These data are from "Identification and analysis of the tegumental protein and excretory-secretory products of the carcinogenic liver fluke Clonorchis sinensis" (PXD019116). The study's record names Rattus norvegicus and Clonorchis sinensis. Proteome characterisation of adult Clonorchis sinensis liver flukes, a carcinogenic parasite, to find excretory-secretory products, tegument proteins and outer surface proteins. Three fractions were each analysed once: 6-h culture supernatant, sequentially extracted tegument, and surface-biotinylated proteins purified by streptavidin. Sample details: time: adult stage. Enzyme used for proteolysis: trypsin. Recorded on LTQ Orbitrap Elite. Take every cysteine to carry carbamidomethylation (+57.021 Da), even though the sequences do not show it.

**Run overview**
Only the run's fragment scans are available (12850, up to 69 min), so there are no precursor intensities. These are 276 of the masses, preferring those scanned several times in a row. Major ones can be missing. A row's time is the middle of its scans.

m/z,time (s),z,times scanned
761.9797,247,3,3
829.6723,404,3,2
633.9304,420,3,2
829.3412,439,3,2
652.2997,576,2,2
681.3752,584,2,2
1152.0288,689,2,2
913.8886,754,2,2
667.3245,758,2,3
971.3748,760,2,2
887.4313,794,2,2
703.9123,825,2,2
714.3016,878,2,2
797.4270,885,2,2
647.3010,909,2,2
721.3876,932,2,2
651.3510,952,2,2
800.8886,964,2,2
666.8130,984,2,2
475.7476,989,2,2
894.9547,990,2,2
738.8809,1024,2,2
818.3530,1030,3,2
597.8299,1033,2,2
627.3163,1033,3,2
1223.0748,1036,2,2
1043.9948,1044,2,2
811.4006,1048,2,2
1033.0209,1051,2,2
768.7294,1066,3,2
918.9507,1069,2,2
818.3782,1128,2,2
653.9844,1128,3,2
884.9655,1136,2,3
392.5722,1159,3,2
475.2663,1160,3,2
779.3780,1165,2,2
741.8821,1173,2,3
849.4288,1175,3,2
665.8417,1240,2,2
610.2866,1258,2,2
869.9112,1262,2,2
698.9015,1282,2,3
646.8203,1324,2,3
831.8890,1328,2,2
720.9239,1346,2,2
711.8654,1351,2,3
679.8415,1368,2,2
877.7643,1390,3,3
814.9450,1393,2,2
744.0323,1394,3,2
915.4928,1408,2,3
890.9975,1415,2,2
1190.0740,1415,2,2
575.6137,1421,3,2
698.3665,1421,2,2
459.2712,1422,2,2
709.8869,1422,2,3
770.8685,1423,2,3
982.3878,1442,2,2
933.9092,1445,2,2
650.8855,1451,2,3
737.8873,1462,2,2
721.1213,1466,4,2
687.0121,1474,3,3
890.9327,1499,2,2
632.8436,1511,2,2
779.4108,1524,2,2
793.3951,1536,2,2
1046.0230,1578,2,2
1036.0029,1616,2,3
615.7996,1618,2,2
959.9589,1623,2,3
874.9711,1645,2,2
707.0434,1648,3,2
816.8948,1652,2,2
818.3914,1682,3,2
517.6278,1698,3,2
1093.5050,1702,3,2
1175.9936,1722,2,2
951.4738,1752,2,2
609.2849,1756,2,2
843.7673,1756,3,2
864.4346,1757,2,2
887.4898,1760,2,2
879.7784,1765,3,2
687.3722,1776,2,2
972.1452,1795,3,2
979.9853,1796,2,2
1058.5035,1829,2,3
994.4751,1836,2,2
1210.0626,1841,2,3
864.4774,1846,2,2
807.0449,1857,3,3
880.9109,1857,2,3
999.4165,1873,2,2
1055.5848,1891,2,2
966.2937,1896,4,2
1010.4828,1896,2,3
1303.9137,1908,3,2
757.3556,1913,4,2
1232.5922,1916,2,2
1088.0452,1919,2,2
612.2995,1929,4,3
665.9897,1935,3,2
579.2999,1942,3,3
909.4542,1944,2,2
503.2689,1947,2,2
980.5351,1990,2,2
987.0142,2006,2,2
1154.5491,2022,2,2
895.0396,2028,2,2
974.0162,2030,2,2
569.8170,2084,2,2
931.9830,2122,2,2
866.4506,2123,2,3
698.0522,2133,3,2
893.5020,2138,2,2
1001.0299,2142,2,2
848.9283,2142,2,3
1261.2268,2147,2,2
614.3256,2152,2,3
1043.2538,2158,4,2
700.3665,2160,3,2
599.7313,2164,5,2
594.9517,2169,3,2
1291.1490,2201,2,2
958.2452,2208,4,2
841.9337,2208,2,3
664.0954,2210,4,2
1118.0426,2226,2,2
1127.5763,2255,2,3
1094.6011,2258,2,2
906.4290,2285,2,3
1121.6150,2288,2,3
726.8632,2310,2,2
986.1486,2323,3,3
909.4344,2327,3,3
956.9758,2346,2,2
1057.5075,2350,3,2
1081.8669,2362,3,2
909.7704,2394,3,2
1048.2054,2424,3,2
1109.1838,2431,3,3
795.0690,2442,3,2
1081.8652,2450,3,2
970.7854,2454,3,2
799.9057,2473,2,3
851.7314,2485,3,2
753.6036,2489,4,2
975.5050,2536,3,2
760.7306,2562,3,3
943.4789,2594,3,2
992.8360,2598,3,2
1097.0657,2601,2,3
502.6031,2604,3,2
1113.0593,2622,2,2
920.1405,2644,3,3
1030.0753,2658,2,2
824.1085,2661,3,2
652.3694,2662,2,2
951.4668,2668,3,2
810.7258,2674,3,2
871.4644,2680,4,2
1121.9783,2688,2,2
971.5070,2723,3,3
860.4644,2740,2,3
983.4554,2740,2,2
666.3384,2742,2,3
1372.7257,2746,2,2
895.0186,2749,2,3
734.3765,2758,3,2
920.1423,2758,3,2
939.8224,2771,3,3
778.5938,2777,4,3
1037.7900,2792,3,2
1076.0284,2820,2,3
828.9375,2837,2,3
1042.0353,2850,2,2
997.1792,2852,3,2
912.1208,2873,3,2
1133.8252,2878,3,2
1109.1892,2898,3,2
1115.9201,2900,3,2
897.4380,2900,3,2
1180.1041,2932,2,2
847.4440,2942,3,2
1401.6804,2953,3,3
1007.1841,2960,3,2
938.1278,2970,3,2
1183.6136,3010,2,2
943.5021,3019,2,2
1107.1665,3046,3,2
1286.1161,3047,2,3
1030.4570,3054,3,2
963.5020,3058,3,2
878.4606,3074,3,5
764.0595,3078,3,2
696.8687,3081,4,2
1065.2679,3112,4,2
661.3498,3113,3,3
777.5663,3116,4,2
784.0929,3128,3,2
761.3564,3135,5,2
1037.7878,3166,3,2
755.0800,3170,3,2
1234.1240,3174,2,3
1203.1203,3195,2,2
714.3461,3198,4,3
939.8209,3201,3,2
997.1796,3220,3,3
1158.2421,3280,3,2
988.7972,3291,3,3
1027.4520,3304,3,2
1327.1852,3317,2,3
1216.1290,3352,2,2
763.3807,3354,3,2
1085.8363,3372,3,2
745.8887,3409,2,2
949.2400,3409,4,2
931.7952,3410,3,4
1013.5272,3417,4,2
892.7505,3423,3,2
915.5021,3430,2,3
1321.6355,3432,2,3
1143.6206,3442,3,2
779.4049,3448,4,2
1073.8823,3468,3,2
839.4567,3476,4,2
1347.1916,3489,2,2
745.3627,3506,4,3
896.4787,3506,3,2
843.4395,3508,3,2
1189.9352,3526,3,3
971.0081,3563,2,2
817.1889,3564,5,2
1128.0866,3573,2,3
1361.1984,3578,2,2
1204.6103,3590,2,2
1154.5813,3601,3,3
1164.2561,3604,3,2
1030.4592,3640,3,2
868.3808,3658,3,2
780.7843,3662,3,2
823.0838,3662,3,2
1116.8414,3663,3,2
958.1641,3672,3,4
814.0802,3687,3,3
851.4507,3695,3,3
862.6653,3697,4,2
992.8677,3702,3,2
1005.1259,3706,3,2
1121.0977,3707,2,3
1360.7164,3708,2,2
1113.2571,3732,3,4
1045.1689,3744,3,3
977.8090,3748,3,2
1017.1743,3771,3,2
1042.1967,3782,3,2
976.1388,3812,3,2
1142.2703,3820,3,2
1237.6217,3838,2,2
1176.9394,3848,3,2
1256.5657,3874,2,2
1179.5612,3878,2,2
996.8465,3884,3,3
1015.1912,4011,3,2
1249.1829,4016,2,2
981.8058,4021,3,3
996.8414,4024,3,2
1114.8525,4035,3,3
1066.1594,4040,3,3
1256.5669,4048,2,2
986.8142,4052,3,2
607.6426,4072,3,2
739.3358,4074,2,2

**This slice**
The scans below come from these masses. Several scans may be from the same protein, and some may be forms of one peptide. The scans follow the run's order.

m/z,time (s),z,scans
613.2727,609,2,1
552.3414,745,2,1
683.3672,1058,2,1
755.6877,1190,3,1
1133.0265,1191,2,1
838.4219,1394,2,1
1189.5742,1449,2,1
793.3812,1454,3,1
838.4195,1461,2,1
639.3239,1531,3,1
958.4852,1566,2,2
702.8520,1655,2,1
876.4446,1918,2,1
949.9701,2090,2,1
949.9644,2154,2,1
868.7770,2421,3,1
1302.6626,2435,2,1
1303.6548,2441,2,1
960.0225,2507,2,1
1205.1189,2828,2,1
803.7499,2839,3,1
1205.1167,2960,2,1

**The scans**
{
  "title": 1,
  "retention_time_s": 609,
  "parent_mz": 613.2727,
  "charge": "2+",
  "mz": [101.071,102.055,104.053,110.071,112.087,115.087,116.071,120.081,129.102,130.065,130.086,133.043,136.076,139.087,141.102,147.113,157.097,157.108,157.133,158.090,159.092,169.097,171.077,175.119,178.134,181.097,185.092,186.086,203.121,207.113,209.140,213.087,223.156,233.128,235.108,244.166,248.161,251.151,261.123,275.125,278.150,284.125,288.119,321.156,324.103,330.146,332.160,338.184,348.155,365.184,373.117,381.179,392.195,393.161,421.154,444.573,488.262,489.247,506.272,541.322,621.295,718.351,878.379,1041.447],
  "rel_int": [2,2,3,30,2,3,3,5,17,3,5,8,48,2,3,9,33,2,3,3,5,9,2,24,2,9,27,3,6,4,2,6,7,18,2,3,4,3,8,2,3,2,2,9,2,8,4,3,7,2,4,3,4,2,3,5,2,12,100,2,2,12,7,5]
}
Peptide: SPYCPDPAYR
Match confidence: very high, 99%
Annotation: 112.087 imm(R-NH3); 133.043 imm(C(cam)); 136.076 imm(Y); 141.102 int. PA-CO; 157.097 a2; 157.108 y1-H2O; 158.090 y1-NH3; 169.097 int. PA; 175.119 y1; 185.092 b2; 207.113 int. AY-CO; 213.087 int. PD; 233.128 int. PY-CO; 235.108 int. AY; 261.123 int. PY; 284.125 int. DPA; 321.156 y2-NH3; 324.103 int. YC; 330.146 b3-H2O; 332.160 int. PAY; 338.184 y2; 348.155 b3; 373.117 int. CPD; 381.179 int. PDPA; 392.195 y3-NH3; 421.154 int. PYC; 488.262 y4-H2O; 489.247 y4-NH3; 506.272 y4; 621.295 y5; 718.351 y6; 878.379 y7; 1041.447 y8

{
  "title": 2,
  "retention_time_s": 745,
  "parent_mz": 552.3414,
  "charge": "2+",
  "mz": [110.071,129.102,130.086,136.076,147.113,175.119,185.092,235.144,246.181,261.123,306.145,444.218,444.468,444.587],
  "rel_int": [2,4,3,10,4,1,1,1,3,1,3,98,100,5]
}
Peptide: TTLVEAITKK
Match confidence: low, 60%
Annotation: 129.102 y1-H2O; 130.086 y1-NH3; 147.113 y1; 185.092 b2-H2O

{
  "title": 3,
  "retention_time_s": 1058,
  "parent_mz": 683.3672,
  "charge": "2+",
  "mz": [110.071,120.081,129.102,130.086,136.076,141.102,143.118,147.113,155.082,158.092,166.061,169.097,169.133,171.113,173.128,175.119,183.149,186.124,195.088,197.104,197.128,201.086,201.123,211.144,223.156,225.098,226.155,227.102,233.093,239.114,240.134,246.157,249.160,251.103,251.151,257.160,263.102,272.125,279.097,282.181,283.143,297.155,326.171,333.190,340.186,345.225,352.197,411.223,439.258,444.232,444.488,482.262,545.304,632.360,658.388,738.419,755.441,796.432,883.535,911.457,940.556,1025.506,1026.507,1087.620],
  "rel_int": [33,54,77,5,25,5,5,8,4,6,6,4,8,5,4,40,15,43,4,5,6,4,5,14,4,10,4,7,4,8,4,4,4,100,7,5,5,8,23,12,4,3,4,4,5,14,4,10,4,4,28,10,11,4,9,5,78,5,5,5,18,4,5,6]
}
Peptide: DYFGKPLAEAVR
Match confidence: very high, 99%
Annotation: 120.081 imm(F); 136.076 imm(Y); 143.118 int. AV-CO; 158.092 y1-NH3; 171.113 int. AV; 175.119 y1; 183.149 int. PL-CO; 186.124 int. GK; 201.086 int. AE; 211.144 int. PL; 226.155 int. KP; 251.103 a2; 257.160 y2-NH3; 272.125 int. AEA; 279.097 b2; 282.181 int. PLA; 333.190 int. FGK; 345.225 y3; 411.223 int. PLAE; 482.262 int. PLAEA; 545.304 y5; 658.388 y6; 738.419 y7-NH3; 755.441 y7; 883.535 y8; 940.556 y9; 1087.620 y10

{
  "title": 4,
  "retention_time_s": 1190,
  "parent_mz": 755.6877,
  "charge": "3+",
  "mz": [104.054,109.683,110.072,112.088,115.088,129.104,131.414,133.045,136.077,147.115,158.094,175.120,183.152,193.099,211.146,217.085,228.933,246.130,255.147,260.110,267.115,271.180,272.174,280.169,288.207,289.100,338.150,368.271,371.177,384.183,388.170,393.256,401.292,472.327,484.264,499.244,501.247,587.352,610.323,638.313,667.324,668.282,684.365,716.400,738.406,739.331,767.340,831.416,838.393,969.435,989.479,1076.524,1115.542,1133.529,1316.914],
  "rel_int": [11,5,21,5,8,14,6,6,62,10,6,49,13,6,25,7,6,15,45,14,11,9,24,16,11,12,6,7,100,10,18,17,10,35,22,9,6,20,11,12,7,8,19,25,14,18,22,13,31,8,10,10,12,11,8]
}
Peptide: VCQLHEAMYGSGTDEDALIR
Match confidence: very high, 99%
Annotation: 104.054 imm(M); 110.072 imm(H); 112.088 imm(R-NH3); 133.045 imm(C(cam)); 136.077 imm(Y); 158.094 y1-NH3; 175.120 y1; 217.085 int. TD; 260.110 b2; 271.180 y2-NH3; 288.207 y2; 289.100 int. CQ; 338.150 int. HEA; 384.183 b6++; 388.170 b3; 401.292 y3; 472.327 y4; 501.247 b4; 587.352 y5; 638.313 b5; 716.400 y6; 767.340 b6; 831.416 y7; 838.393 b7; 969.435 b8; 989.479 y9; 1076.524 y10; 1115.542 y11-H2O; 1133.529 y11

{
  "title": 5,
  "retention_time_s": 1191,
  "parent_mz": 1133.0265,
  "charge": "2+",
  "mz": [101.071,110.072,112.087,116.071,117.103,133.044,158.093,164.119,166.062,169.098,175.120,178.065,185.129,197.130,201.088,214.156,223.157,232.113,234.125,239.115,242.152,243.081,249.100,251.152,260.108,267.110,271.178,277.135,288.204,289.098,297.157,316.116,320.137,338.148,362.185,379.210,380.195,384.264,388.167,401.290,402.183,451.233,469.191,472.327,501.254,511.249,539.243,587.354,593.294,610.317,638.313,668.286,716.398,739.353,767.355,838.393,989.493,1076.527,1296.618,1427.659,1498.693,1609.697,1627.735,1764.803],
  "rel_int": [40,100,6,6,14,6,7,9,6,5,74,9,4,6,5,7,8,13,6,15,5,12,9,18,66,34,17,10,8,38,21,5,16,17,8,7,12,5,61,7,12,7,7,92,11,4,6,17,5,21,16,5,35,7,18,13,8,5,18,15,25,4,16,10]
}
The same neutral mass as scan 4, at another charge and at about the same time. The peaks in common include scan 4's y1, y2, y3, y4, y5, y6, y9 and y10.
Peptide: VCQLHEAMYGSGTDEDALIR
Match confidence: very high, 99%
Annotation: 101.071 imm(Q); 110.072 imm(H); 112.087 imm(R-NH3); 133.044 imm(C(cam)); 158.093 y1-NH3; 175.120 y1; 185.129 int. AL; 201.088 int. EA; 214.156 int. QL-CO; 223.157 int. LH-CO; 232.113 a2; 239.115 int. HE-CO; 242.152 int. QL; 249.100 int. HE-H2O; 251.152 int. LH; 260.108 b2; 267.110 int. HE; 271.178 y2-NH3; 288.204 y2; 289.098 int. CQ; 316.116 int. EDA; 320.137 int. HEA-H2O; 338.148 int. HEA; 362.185 int. LHE-H2O; 379.210 int. QLH; 380.195 int. LHE; 384.264 y3-NH3; 388.167 b3; 401.290 y3; 402.183 int. CQL; 451.233 int. LHEA; 469.191 int. HEAM; 472.327 y4; 501.254 b4; 539.243 int. CQLH; 587.354 y5; 610.317 a5; 638.313 b5; 716.398 y6; 767.355 b6; 838.393 b7; 989.493 y9; 1076.527 y10; 1296.618 y12; 1427.659 y13; 1498.693 y14; 1627.735 y15; 1764.803 y16

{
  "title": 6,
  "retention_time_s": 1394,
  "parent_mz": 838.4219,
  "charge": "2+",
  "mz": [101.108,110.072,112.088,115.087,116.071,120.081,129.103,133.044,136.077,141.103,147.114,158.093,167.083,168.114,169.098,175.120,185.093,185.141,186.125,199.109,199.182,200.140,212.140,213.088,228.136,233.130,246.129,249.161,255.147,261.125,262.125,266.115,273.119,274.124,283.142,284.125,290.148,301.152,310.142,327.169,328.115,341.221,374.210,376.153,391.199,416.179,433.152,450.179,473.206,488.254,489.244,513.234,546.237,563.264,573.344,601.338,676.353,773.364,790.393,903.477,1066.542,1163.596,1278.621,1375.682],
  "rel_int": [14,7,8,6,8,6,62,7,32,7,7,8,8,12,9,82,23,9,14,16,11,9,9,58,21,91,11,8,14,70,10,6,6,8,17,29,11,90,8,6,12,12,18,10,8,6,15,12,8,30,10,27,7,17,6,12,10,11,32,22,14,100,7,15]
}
Peptide: KGDPDPYINILCDR
Match confidence: very high, 99%
Annotation: 101.108 a1; 112.088 imm(R-NH3); 133.044 imm(C(cam)); 136.077 imm(Y); 158.093 y1-NH3; 168.114 b2-H2O; 169.098 b2-NH3; 175.120 y1; 185.093 int. DP-CO; 186.125 b2; 200.140 int. IN-CO; 213.088 int. DP; 228.136 int. IN; 233.130 int. PY-CO; 246.129 int. LC-CO; 261.125 int. PY; 273.119 y2-NH3; 274.124 int. LC; 283.142 b3-H2O; 284.125 b3-NH3; 290.148 y2; 301.152 b3; 310.142 int. PDP; 328.115 int. DPD; 341.221 int. INI; 374.210 int. PYI; 376.153 int. DPY; 391.199 int. YIN; 433.152 y3-NH3; 450.179 y3; 473.206 int. PDPY; 488.254 int. PYIN; 513.234 b5; 546.237 y4-NH3; 563.264 y4; 601.338 int. PYINI; 676.353 y5; 773.364 y6-NH3; 790.393 y6; 903.477 y7; 1066.542 y8; 1163.596 y9; 1278.621 y10; 1375.682 y11

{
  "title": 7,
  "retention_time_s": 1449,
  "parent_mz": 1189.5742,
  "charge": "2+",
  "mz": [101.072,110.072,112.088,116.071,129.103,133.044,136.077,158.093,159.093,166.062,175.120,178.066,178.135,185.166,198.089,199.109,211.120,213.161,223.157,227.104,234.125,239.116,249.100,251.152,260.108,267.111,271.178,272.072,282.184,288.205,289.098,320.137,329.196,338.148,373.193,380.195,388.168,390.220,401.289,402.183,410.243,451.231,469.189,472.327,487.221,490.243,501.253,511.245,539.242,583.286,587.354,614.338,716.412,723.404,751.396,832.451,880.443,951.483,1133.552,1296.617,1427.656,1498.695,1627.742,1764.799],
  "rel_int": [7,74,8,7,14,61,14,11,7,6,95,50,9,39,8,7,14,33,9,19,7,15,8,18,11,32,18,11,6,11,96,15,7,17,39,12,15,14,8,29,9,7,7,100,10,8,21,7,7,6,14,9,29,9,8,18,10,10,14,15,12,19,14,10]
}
Relative to scan 4, the neutral mass is about 113.09 Da heavier. Shared peaks include scan 4's y1, y2, y3, y4, y5 and y11. Shifted by that mass: scan 4's b2 to 373.193 (b3 here), b3 to 501.253 (b4 here), b4 to 614.338 (b5 here), b5 to 751.396 (b6 here), b6 to 880.443 (b7 here).
Peptide: LVCQLHEAMYGSGTDEDALIR
Match confidence: very high, 99%
Annotation: 101.072 imm(Q); 110.072 imm(H); 112.088 imm(R-NH3); 133.044 imm(C(cam)); 136.077 imm(Y); 158.093 y1-NH3; 175.120 y1; 185.166 a2; 213.161 b2; 223.157 int. LH-CO; 239.116 int. HE-CO; 249.100 int. HE-H2O; 251.152 int. LH; 260.108 int. VC; 267.111 int. HE; 271.178 y2-NH3; 288.205 y2; 289.098 int. CQ; 320.137 int. HEA-H2O; 338.148 int. HEA; 373.193 b3; 380.195 int. LHE; 388.168 int. VCQ; 401.289 y3; 402.183 int. CQL; 451.231 int. LHEA; 469.189 int. HEAM; 472.327 y4; 501.253 b4; 539.242 int. CQLH; 587.354 y5; 614.338 b5; 723.404 a6; 751.396 b6; 880.443 b7; 951.483 b8; 1133.552 y11; 1296.617 y12; 1427.656 y13; 1498.695 y14; 1627.742 y15; 1764.799 y16

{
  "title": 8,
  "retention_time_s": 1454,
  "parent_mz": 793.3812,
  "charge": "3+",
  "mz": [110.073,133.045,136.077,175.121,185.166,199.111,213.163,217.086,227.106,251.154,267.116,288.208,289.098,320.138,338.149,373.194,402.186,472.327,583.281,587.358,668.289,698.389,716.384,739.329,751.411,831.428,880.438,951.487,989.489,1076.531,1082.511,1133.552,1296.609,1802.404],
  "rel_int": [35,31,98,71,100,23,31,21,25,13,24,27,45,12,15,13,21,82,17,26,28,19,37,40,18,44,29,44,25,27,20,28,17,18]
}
Same neutral mass as scan 7, at another charge and at about the same time. The peaks in common include scan 7's b7, b8, y1, y2, y4, y5, y11 and y12.
Peptide: LVCQLHEAMYGSGTDEDALIR
Match confidence: very high, 99%
Annotation: 110.073 imm(H); 133.045 imm(C(cam)); 136.077 imm(Y); 175.121 y1; 185.166 a2; 213.163 b2; 217.086 int. TD; 251.154 int. LH; 288.208 y2; 289.098 int. CQ; 320.138 int. HEA-H2O; 338.149 int. HEA; 373.194 b3; 402.186 int. CQL; 472.327 y4; 587.358 y5; 698.389 y6-H2O; 716.384 y6; 751.411 b6; 831.428 y7; 880.438 b7; 951.487 b8; 989.489 y9; 1076.531 y10; 1082.511 b9; 1133.552 y11; 1296.609 y12

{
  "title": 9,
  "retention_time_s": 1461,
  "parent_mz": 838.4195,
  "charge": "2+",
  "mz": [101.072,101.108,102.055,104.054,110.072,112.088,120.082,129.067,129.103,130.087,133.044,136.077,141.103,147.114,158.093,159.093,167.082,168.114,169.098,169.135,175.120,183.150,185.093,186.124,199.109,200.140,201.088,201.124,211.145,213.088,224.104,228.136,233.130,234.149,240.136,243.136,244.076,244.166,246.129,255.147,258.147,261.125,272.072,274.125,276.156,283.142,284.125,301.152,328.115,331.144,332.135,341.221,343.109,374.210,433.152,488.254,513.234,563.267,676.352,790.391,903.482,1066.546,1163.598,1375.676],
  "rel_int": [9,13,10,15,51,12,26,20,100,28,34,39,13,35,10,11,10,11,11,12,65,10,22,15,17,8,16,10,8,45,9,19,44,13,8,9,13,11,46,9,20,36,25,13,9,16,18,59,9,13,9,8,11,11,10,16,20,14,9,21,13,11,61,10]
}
The same precursor as scan 6. The peaks in common include scan 6's y1, y4, y5, y6, y7, y8, y9 and y11.
Peptide: KGDPDPYINILCDR
Match confidence: very high, 99%
Annotation: 101.108 a1; 112.088 imm(R-NH3); 133.044 imm(C(cam)); 136.077 imm(Y); 158.093 y1-NH3; 168.114 b2-H2O; 169.098 b2-NH3; 175.120 y1; 186.124 b2; 283.142 b3-H2O; 284.125 b3-NH3; 301.152 b3; 328.115 int. DPD; 341.221 int. INI; 374.210 int. PYI; 433.152 y3-NH3; 488.254 int. PYIN; 513.234 b5; 563.267 y4; 676.352 y5; 790.391 y6; 903.482 y7; 1066.546 y8; 1163.598 y9; 1375.676 y11

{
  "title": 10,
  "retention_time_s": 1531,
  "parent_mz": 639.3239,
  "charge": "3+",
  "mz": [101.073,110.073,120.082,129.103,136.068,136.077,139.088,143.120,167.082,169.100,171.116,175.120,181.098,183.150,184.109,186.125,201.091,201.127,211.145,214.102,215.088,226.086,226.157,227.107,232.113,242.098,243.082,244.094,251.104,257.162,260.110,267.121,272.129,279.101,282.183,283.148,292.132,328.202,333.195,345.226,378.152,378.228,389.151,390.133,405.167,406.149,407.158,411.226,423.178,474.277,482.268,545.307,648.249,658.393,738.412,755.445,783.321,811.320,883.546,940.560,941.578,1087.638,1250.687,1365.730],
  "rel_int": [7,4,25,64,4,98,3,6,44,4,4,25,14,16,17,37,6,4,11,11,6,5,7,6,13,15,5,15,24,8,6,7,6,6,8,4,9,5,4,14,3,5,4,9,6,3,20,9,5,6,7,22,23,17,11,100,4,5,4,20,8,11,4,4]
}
Compared with scan 3, the neutral mass is about 550.23 Da heavier. Recurring here: that scan's y1, y3, y5, y6, y7, y8, y9 and y10.
Peptide: QMYQDYFGKPLAEAVR
Match confidence: very high, 99%
Annotation: 101.073 a1; 120.082 imm(F); 136.077 imm(Y); 175.120 y1; 183.150 int. PL-CO; 186.125 int. GK; 211.145 int. PL; 226.157 int. KP; 232.113 a2; 242.098 b2-H2O; 243.082 b2-NH3; 244.094 int. QD; 251.104 int. DY-CO; 257.162 y2-NH3; 260.110 b2; 279.101 int. DY; 282.183 int. PLA; 292.132 int. YQ; 328.202 y3-NH3; 333.195 int. FGK; 345.226 y3; 378.228 y7++; 405.167 b3-H2O; 406.149 b3-NH3; 407.158 int. YQD; 411.226 int. PLAE; 423.178 b3; 474.277 y4; 482.268 int. PLAEA; 545.307 y5; 648.249 b5-H2O; 658.393 y6; 738.412 y7-NH3; 755.445 y7; 811.320 b6-H2O; 883.546 y8; 940.560 y9; 1087.638 y10; 1250.687 y11; 1365.730 y12

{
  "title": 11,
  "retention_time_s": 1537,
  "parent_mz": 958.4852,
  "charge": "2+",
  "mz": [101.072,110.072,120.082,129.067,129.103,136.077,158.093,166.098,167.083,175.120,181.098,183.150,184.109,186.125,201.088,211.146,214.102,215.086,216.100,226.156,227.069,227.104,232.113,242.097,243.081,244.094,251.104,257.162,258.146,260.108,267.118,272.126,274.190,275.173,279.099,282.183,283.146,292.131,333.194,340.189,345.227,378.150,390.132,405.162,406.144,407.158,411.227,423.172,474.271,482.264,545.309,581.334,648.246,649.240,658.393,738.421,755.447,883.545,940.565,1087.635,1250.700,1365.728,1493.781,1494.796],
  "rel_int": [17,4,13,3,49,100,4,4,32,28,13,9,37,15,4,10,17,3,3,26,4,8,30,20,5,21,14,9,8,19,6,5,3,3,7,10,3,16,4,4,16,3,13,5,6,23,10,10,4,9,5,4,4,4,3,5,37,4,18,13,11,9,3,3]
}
The same neutral mass as scan 10, at another charge and at about the same time. Shared peaks include that scan's y5, y6, y7, y8, y9, y10, y11 and y12.
Peptide: QMYQDYFGKPLAEAVR
Match confidence: very high, 99%
Annotation: 101.072 a1; 120.082 imm(F); 136.077 imm(Y); 158.093 y1-NH3; 175.120 y1; 183.150 int. PL-CO; 186.125 int. GK; 201.088 int. AE; 211.146 int. PL; 216.100 int. QD-CO; 226.156 int. KP; 232.113 a2; 242.097 b2-H2O; 243.081 b2-NH3; 244.094 int. QD; 251.104 int. DY-CO; 257.162 y2-NH3; 260.108 b2; 272.126 int. AEA; 274.190 y2; 279.099 int. DY; 282.183 int. PLA; 292.131 int. YQ; 333.194 int. FGK; 345.227 y3; 405.162 b3-H2O; 406.144 b3-NH3; 407.158 int. YQD; 411.227 int. PLAE; 423.172 b3; 474.271 y4; 482.264 int. PLAEA; 545.309 y5; 581.334 int. PLAEAV; 648.246 b5-H2O; 649.240 b5-NH3; 658.393 y6; 738.421 y7-NH3; 755.447 y7; 883.545 y8; 940.565 y9; 1087.635 y10; 1250.700 y11; 1365.728 y12; 1493.781 y13; 1494.796 y13 isotope

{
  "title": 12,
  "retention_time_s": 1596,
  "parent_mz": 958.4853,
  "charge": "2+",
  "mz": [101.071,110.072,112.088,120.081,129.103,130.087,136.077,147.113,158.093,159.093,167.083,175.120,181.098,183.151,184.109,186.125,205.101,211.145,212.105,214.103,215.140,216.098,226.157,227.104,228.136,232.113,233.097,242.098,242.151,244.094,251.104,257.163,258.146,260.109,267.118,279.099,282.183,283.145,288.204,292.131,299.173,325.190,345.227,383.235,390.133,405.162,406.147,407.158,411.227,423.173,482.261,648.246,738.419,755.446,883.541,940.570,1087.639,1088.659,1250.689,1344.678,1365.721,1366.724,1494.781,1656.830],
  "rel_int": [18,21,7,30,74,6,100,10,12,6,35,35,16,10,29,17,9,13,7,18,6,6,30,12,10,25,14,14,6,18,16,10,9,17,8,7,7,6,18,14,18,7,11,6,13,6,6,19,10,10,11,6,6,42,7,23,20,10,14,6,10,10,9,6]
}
Same precursor as scan 11. Shared peaks include that scan's y1, y3, y7, y8, y9, y10, y11 and y12.
Peptide: QMYQDYFGKPLAEAVR
Match confidence: very high, 99%
Annotation: 101.071 a1; 112.088 imm(R-NH3); 120.081 imm(F); 136.077 imm(Y); 158.093 y1-NH3; 175.120 y1; 183.151 int. PL-CO; 186.125 int. GK; 211.145 int. PL; 216.098 int. QD-CO; 226.157 int. KP; 232.113 a2; 242.098 b2-H2O; 244.094 int. QD; 251.104 int. DY-CO; 257.163 y2-NH3; 260.109 b2; 279.099 int. DY; 282.183 int. PLA; 292.131 int. YQ; 345.227 y3; 405.162 b3-H2O; 406.147 b3-NH3; 407.158 int. YQD; 411.227 int. PLAE; 423.173 b3; 482.261 int. PLAEA; 648.246 b5-H2O; 738.419 y7-NH3; 755.446 y7; 883.541 y8; 940.570 y9; 1087.639 y10; 1250.689 y11; 1365.721 y12; 1366.724 y12 isotope; 1656.830 y14

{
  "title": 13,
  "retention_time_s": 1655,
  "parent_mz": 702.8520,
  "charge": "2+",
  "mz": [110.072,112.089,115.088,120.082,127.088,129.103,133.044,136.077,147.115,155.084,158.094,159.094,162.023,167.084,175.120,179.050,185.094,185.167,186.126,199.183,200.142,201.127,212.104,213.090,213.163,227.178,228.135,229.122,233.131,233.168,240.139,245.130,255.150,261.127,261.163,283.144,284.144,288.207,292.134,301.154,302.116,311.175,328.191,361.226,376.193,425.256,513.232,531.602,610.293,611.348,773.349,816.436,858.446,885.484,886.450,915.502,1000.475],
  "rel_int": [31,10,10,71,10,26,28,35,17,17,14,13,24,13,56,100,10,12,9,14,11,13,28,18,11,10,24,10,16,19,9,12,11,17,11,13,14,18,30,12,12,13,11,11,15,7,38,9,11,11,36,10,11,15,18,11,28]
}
Compared with scan 9, this peptide measures about 271.13 Da lighter. Recurring here: that scan's b2, b3 and b5. Shifted by that mass: scan 9's y4 to 292.134 (y2 here).
Peptide: KGDPDPYINILC
Match confidence: very high, 99%
Annotation: 133.044 imm(C(cam)); 136.077 imm(Y); 179.050 y1; 186.126 b2; 283.144 b3-H2O; 292.134 y2; 301.154 b3; 513.232 b5; 610.293 b6; 773.349 b7; 858.446 a8; 886.450 b8; 1000.475 b9

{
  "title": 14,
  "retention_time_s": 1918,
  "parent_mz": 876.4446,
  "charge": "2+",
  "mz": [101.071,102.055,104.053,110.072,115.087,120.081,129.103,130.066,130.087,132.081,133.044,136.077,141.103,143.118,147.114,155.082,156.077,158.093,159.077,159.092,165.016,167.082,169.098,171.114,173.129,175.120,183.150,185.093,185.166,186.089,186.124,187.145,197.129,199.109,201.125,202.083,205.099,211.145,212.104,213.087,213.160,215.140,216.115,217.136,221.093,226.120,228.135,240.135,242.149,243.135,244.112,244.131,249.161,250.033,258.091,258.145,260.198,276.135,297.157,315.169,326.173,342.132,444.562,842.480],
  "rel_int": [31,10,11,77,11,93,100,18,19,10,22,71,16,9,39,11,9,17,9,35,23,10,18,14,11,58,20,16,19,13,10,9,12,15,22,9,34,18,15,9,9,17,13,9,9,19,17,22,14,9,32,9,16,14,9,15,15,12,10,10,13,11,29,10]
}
Peptide: unassigned

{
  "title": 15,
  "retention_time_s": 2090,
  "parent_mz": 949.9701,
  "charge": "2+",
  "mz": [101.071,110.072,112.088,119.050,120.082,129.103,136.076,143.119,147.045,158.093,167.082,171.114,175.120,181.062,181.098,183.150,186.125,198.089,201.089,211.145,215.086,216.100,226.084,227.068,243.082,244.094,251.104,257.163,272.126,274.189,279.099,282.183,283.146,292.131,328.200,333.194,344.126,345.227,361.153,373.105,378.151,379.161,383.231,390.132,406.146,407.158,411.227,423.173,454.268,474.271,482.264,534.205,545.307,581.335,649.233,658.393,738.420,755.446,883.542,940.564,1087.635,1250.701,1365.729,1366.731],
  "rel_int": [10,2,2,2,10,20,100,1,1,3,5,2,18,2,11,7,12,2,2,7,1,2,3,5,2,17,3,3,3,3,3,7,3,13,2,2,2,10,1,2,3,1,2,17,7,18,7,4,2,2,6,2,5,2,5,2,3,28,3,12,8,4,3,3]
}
Relative to scan 10, the neutral mass is about 17.02 Da lighter. Recurring here: scan 10's y5, y6, y7, y8, y9, y10, y11 and y12. Moved by the same mass: that scan's b2 to 243.082, b3 to 406.146.
Peptide: [Gln->pyro-Glu]-QMYQDYFGKPLAEAVR
Match confidence: very high, 99%
Annotation: 101.071 imm(Q); 112.088 imm(R-NH3); 120.082 imm(F); 136.076 imm(Y); 143.119 int. AV-CO; 158.093 y1-NH3; 171.114 int. AV; 175.120 y1; 183.150 int. PL-CO; 186.125 int. GK; 201.089 int. AE; 211.145 int. PL; 215.086 a2; 216.100 int. QD-CO; 243.082 b2; 244.094 int. QD; 251.104 int. DY-CO; 257.163 y2-NH3; 272.126 int. AEA; 274.189 y2; 279.099 int. DY; 282.183 int. PLA; 292.131 int. YQ; 328.200 y3-NH3; 333.194 int. FGK; 345.227 y3; 378.151 a3; 406.146 b3; 407.158 int. YQD; 411.227 int. PLAE; 423.173 int. MYQ; 474.271 y4; 482.264 int. PLAEA; 534.205 b4; 545.307 y5; 581.335 int. PLAEAV; 649.233 b5; 658.393 y6; 738.420 y7-NH3; 755.446 y7; 883.542 y8; 940.564 y9; 1087.635 y10; 1250.701 y11; 1365.729 y12; 1366.731 y12 isotope

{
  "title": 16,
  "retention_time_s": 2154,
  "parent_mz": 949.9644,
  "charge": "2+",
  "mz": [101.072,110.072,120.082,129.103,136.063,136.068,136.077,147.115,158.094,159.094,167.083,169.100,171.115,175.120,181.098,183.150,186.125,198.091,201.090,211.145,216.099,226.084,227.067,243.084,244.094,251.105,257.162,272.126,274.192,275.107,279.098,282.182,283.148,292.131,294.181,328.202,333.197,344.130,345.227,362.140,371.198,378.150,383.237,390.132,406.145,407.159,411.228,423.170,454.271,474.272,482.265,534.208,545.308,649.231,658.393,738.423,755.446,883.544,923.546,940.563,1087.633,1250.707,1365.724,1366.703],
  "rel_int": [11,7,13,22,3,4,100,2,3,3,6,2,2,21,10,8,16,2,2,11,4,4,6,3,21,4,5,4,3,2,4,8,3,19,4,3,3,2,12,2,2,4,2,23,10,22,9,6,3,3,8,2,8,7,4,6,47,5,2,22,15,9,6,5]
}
The same precursor as scan 15. Shared peaks include that scan's y5, y6, y7, y8, y9, y10, y11 and y12.
Peptide: [Gln->pyro-Glu]-QMYQDYFGKPLAEAVR
Match confidence: very high, 99%
Annotation: 101.072 imm(Q); 120.082 imm(F); 136.077 imm(Y); 158.094 y1-NH3; 171.115 int. AV; 175.120 y1; 183.150 int. PL-CO; 186.125 int. GK; 201.090 int. AE; 211.145 int. PL; 216.099 int. QD-CO; 243.084 b2; 244.094 int. QD; 251.105 int. DY-CO; 257.162 y2-NH3; 272.126 int. AEA; 274.192 y2; 279.098 int. DY; 282.182 int. PLA; 292.131 int. YQ; 328.202 y3-NH3; 333.197 int. FGK; 345.227 y3; 371.198 int. AEAV; 378.150 a3; 406.145 b3; 407.159 int. YQD; 411.228 int. PLAE; 423.170 int. MYQ; 474.272 y4; 482.265 int. PLAEA; 534.208 b4; 545.308 y5; 649.231 b5; 658.393 y6; 738.423 y7-NH3; 755.446 y7; 883.544 y8; 923.546 y9-NH3; 940.563 y9; 1087.633 y10; 1250.707 y11; 1365.724 y12

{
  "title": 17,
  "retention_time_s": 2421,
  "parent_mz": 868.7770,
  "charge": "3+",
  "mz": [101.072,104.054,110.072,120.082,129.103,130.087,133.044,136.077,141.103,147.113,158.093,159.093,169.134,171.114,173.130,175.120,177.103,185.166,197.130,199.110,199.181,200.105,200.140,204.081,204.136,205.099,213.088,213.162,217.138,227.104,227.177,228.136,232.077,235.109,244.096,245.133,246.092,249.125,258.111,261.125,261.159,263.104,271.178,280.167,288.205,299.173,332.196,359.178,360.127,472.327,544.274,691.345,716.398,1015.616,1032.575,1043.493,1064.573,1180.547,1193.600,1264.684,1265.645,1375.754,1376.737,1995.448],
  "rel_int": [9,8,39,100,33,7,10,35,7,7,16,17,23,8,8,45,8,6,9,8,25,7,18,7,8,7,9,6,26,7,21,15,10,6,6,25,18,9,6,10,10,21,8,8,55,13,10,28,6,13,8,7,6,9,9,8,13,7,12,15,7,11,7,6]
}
Compared with scan 7, this peptide measures about 226.18 Da heavier. Shared peaks include that scan's y1, y2 and y4.
Peptide: LLLVCQLHEAMYGSGTDEDALIR
Match confidence: low, 60%
Annotation: 101.072 imm(Q); 104.054 imm(M); 110.072 imm(H); 133.044 imm(C(cam)); 136.077 imm(Y); 158.093 y1-NH3; 175.120 y1; 199.181 a2; 227.177 b2; 271.178 y2-NH3; 288.205 y2; 472.327 y4; 716.398 y6

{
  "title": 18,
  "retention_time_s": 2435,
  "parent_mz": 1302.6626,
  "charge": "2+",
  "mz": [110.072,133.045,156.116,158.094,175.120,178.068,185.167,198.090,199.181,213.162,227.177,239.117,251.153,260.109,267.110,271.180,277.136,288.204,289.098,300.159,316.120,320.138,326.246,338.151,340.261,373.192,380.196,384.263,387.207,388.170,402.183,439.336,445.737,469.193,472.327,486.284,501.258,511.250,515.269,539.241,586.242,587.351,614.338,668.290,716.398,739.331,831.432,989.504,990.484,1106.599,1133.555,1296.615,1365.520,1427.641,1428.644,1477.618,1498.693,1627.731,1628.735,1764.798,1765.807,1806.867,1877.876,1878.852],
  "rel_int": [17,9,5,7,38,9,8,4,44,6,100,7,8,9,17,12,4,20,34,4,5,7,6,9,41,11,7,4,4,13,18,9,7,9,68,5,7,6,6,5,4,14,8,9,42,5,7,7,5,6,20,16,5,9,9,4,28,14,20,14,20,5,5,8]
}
Compared with scan 7, this peptide measures about 226.18 Da heavier. Recurring here: that scan's y4, y5, y11, y12, y13, y14, y15 and y16. Moved by the same mass: scan 7's b2 to 439.336 (b4 here), b7 to 1106.599 (b9 here).
Peptide: LLLVCQLHEAMYGSGTDEDALIR
Match confidence: very high, 99%
Annotation: 110.072 imm(H); 133.045 imm(C(cam)); 158.094 y1-NH3; 175.120 y1; 185.167 int. LV-CO; 199.181 a2; 213.162 int. LV; 227.177 b2; 239.117 int. HE-CO; 251.153 int. LH; 260.109 int. VC; 267.110 int. HE; 271.180 y2-NH3; 288.204 y2; 289.098 int. CQ; 300.159 int. DAL; 326.246 int. LLV; 340.261 b3; 373.192 int. LVC; 380.196 int. LHE; 384.263 y3-NH3; 388.170 int. VCQ; 402.183 int. CQL; 439.336 b4; 472.327 y4; 539.241 int. CQLH; 587.351 y5; 716.398 y6; 831.432 y7; 989.504 y9; 1106.599 b9; 1133.555 y11; 1296.615 y12; 1427.641 y13; 1428.644 y13 isotope; 1498.693 y14; 1627.731 y15; 1628.735 y15 isotope; 1764.798 y16; 1765.807 y16 isotope; 1877.876 y17

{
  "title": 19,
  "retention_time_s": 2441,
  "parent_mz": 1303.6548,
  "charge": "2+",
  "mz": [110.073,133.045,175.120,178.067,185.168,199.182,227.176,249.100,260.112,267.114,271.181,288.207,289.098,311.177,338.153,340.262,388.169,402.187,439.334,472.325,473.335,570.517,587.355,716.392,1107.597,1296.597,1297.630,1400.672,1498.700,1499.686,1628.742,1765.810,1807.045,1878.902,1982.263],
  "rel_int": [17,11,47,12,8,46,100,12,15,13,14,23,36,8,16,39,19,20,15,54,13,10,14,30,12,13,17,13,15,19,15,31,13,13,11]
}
Peptide: LLLVCQ[Deamidated]LHEAMYGSGTDEDALIR picked at isotope +1
Match confidence: moderate, 65%
Not ruled out: LLLVCQLHEAMYGSGTDEDALIR picked at isotope +2 [very low, 20%]
Annotation (best match): 110.073 imm(H); 133.045 imm(C(cam)); 175.120 y1; 199.182 a2; 227.176 b2; 271.181 y2-NH3; 288.207 y2; 340.262 b3; 439.334 b4; 472.325 y4; 587.355 y5; 716.392 y6; 1107.597 b9; 1296.597 y12; 1498.700 y14

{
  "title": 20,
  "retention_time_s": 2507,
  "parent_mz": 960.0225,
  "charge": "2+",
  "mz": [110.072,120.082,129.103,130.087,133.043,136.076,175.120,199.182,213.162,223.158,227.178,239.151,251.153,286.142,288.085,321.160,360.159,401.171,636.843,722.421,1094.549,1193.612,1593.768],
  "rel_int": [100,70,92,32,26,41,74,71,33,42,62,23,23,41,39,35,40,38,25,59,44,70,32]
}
Peptide: LLVDDGLVEQDVATLYR
Match confidence: high, 90%
Annotation: 136.076 imm(Y); 175.120 y1; 199.182 a2; 213.162 int. LV; 227.178 b2; 286.142 int. DGL; 288.085 int. DDG; 321.160 y2-NH3; 722.421 y6; 1094.549 y9; 1193.612 y10; 1593.768 y14

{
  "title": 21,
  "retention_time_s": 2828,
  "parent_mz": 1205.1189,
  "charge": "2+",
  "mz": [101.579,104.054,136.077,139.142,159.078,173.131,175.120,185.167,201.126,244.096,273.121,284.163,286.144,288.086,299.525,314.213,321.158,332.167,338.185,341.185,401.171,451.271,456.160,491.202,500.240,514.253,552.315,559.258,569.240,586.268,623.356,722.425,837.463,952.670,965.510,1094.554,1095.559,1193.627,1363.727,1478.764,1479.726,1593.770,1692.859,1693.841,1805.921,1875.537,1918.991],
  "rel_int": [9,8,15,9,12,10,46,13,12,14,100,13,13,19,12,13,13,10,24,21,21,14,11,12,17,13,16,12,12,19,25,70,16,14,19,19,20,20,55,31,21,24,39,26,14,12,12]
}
Relative to scan 20, the neutral mass is about 490.19 Da heavier. The peaks in common include scan 20's y1, y6, y9, y10 and y14.
Peptide: TGNMSLLVDDGLVEQDVATLYR
Match confidence: very high, 99%
Annotation: 104.054 imm(M); 136.077 imm(Y); 159.078 b2; 173.131 int. SL-CO; 175.120 y1; 201.126 int. SL; 244.096 int. QD; 273.121 b3; 286.144 int. DGL; 288.086 int. DDG; 321.158 y2-NH3; 332.167 int. MSL; 338.185 y2; 401.171 int. DDGL; 451.271 y3; 491.202 b5; 552.315 y4; 586.268 b6-H2O; 623.356 y5; 722.425 y6; 837.463 y7; 965.510 y8; 1094.554 y9; 1095.559 y9 isotope; 1193.627 y10; 1363.727 y12; 1478.764 y13; 1593.770 y14; 1692.859 y15; 1805.921 y16

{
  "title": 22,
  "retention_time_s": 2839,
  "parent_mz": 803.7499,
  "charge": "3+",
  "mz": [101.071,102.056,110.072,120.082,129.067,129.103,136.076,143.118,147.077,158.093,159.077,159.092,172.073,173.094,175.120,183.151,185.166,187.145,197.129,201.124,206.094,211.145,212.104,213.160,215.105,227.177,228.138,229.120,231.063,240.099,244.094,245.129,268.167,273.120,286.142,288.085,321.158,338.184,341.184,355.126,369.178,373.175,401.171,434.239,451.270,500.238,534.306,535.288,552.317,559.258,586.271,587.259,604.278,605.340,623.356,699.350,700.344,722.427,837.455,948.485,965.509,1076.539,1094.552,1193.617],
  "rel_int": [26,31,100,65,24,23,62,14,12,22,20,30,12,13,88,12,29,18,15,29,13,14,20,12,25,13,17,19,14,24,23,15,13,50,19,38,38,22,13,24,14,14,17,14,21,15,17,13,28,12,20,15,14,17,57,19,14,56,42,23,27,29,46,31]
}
Same neutral mass as scan 21, at another charge and at about the same time. The peaks in common include that scan's y3, y4, y5, y6, y7, y8, y9 and y10.
Peptide: TGNMSLLVDDGLVEQDVATLYR
Match confidence: very high, 99%
Annotation: 101.071 imm(Q); 102.056 imm(E); 136.076 imm(Y); 158.093 y1-NH3; 159.077 b2; 172.073 int. GN; 173.094 int. AT; 175.120 y1; 185.166 int. LV-CO; 201.124 int. SL; 213.160 int. LV; 215.105 int. VD; 227.177 int. LL; 229.120 int. VE; 231.063 int. DD; 244.094 int. QD; 245.129 a3; 273.120 b3; 286.142 int. DGL; 288.085 int. DDG; 321.158 y2-NH3; 338.184 y2; 401.171 int. DDGL; 434.239 y3-NH3; 451.270 y3; 534.306 y4-H2O; 535.288 y4-NH3; 552.317 y4; 586.271 b6-H2O; 604.278 b6; 605.340 y5-H2O; 623.356 y5; 699.350 b7-H2O; 700.344 b7-NH3; 722.427 y6; 837.455 y7; 948.485 y8-NH3; 965.509 y8; 1076.539 y9-H2O; 1094.552 y9; 1193.617 y10

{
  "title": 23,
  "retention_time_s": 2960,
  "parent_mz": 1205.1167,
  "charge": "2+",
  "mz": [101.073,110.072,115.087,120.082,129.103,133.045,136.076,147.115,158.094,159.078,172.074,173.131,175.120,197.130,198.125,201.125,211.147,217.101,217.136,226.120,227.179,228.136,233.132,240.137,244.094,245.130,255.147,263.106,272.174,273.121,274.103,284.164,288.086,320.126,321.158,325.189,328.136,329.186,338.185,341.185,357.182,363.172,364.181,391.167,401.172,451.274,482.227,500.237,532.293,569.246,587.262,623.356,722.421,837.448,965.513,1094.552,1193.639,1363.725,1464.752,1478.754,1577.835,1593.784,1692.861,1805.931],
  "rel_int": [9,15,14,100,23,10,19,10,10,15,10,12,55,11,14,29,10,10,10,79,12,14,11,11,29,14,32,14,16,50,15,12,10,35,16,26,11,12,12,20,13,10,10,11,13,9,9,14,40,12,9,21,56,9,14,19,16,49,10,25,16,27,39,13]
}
Same precursor as scan 21, but 2 min later. Recurring here: that scan's y8, y9, y10, y12, y13, y14, y15 and y16.
Peptide: TGNMSLLVDDGLVEQDVATLYR
Match confidence: very high, 99%
Annotation: 101.073 imm(Q); 136.076 imm(Y); 158.094 y1-NH3; 159.078 b2; 175.120 y1; 245.130 a3; 273.121 b3; 288.086 int. DDG; 321.158 y2-NH3; 338.185 y2; 357.182 int. VEQ; 401.172 int. DDGL; 451.274 y3; 587.262 b6-NH3; 623.356 y5; 722.421 y6; 837.448 y7; 965.513 y8; 1094.552 y9; 1193.639 y10; 1363.725 y12; 1478.754 y13; 1593.784 y14; 1692.861 y15; 1805.931 y16

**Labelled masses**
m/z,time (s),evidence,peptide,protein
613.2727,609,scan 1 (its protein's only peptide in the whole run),SPYCPDPAYR,Granulins (G7Y9L4) (rests on one peptide)
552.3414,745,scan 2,TTLVEAITKK (uncertain),"Annexin A7 (H2KPM6), if the peptide is right"
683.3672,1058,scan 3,DYFGKPLAEAVR,Annexin A7 (H2KPM6)
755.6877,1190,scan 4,VCQLHEAMYGSGTDEDALIR,Annexin A7 (H2KPM6)
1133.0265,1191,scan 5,VCQLHEAMYGSGTDEDALIR,Annexin A7 (H2KPM6)
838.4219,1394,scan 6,KGDPDPYINILCDR,Annexin A7 (H2KPM6)
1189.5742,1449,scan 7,LVCQLHEAMYGSGTDEDALIR,Annexin A7 (H2KPM6)
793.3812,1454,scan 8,LVCQLHEAMYGSGTDEDALIR,Annexin A7 (H2KPM6)
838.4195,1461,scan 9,KGDPDPYINILCDR,Annexin A7 (H2KPM6)
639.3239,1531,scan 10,QMYQDYFGKPLAEAVR,Annexin A7 (H2KPM6)
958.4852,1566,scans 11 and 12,QMYQDYFGKPLAEAVR,Annexin A7 (H2KPM6)
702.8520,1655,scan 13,KGDPDPYINILC,Annexin A7 (H2KPM6)
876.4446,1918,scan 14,unknown,-
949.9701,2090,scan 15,[Gln->pyro-Glu]-QMYQDYFGKPLAEAVR,Annexin A7 (H2KPM6)
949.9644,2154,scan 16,[Gln->pyro-Glu]-QMYQDYFGKPLAEAVR,Annexin A7 (H2KPM6)
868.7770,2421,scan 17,LLLVCQLHEAMYGSGTDEDALIR (uncertain),"Annexin A7 (H2KPM6), if the peptide is right"
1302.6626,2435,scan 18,LLLVCQLHEAMYGSGTDEDALIR,Annexin A7 (H2KPM6)
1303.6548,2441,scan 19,LLLVCQ[Deamidated]LHEAMYGSGTDEDALIR picked at isotope +1 (uncertain),Annexin A7 (H2KPM6)
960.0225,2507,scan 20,LLVDDGLVEQDVATLYR,Annexin A7 (H2KPM6)
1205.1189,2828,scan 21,TGNMSLLVDDGLVEQDVATLYR,Annexin A7 (H2KPM6)
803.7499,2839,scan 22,TGNMSLLVDDGLVEQDVATLYR,Annexin A7 (H2KPM6)
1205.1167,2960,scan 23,TGNMSLLVDDGLVEQDVATLYR,Annexin A7 (H2KPM6)

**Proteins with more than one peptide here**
- Scans 3, 4, 5, 6, 7, 8, 9, 10, 11, 12, 13, 15, 16, 18, 19, 20, 21, 22 and 23: 9 peptides of Annexin A7 (CLF_102249, H2KPM6). These scans cover residues 182-203, 212-225, 273-295 and 310-325 of its 342 residues. Scans 2 and 17 may belong here too.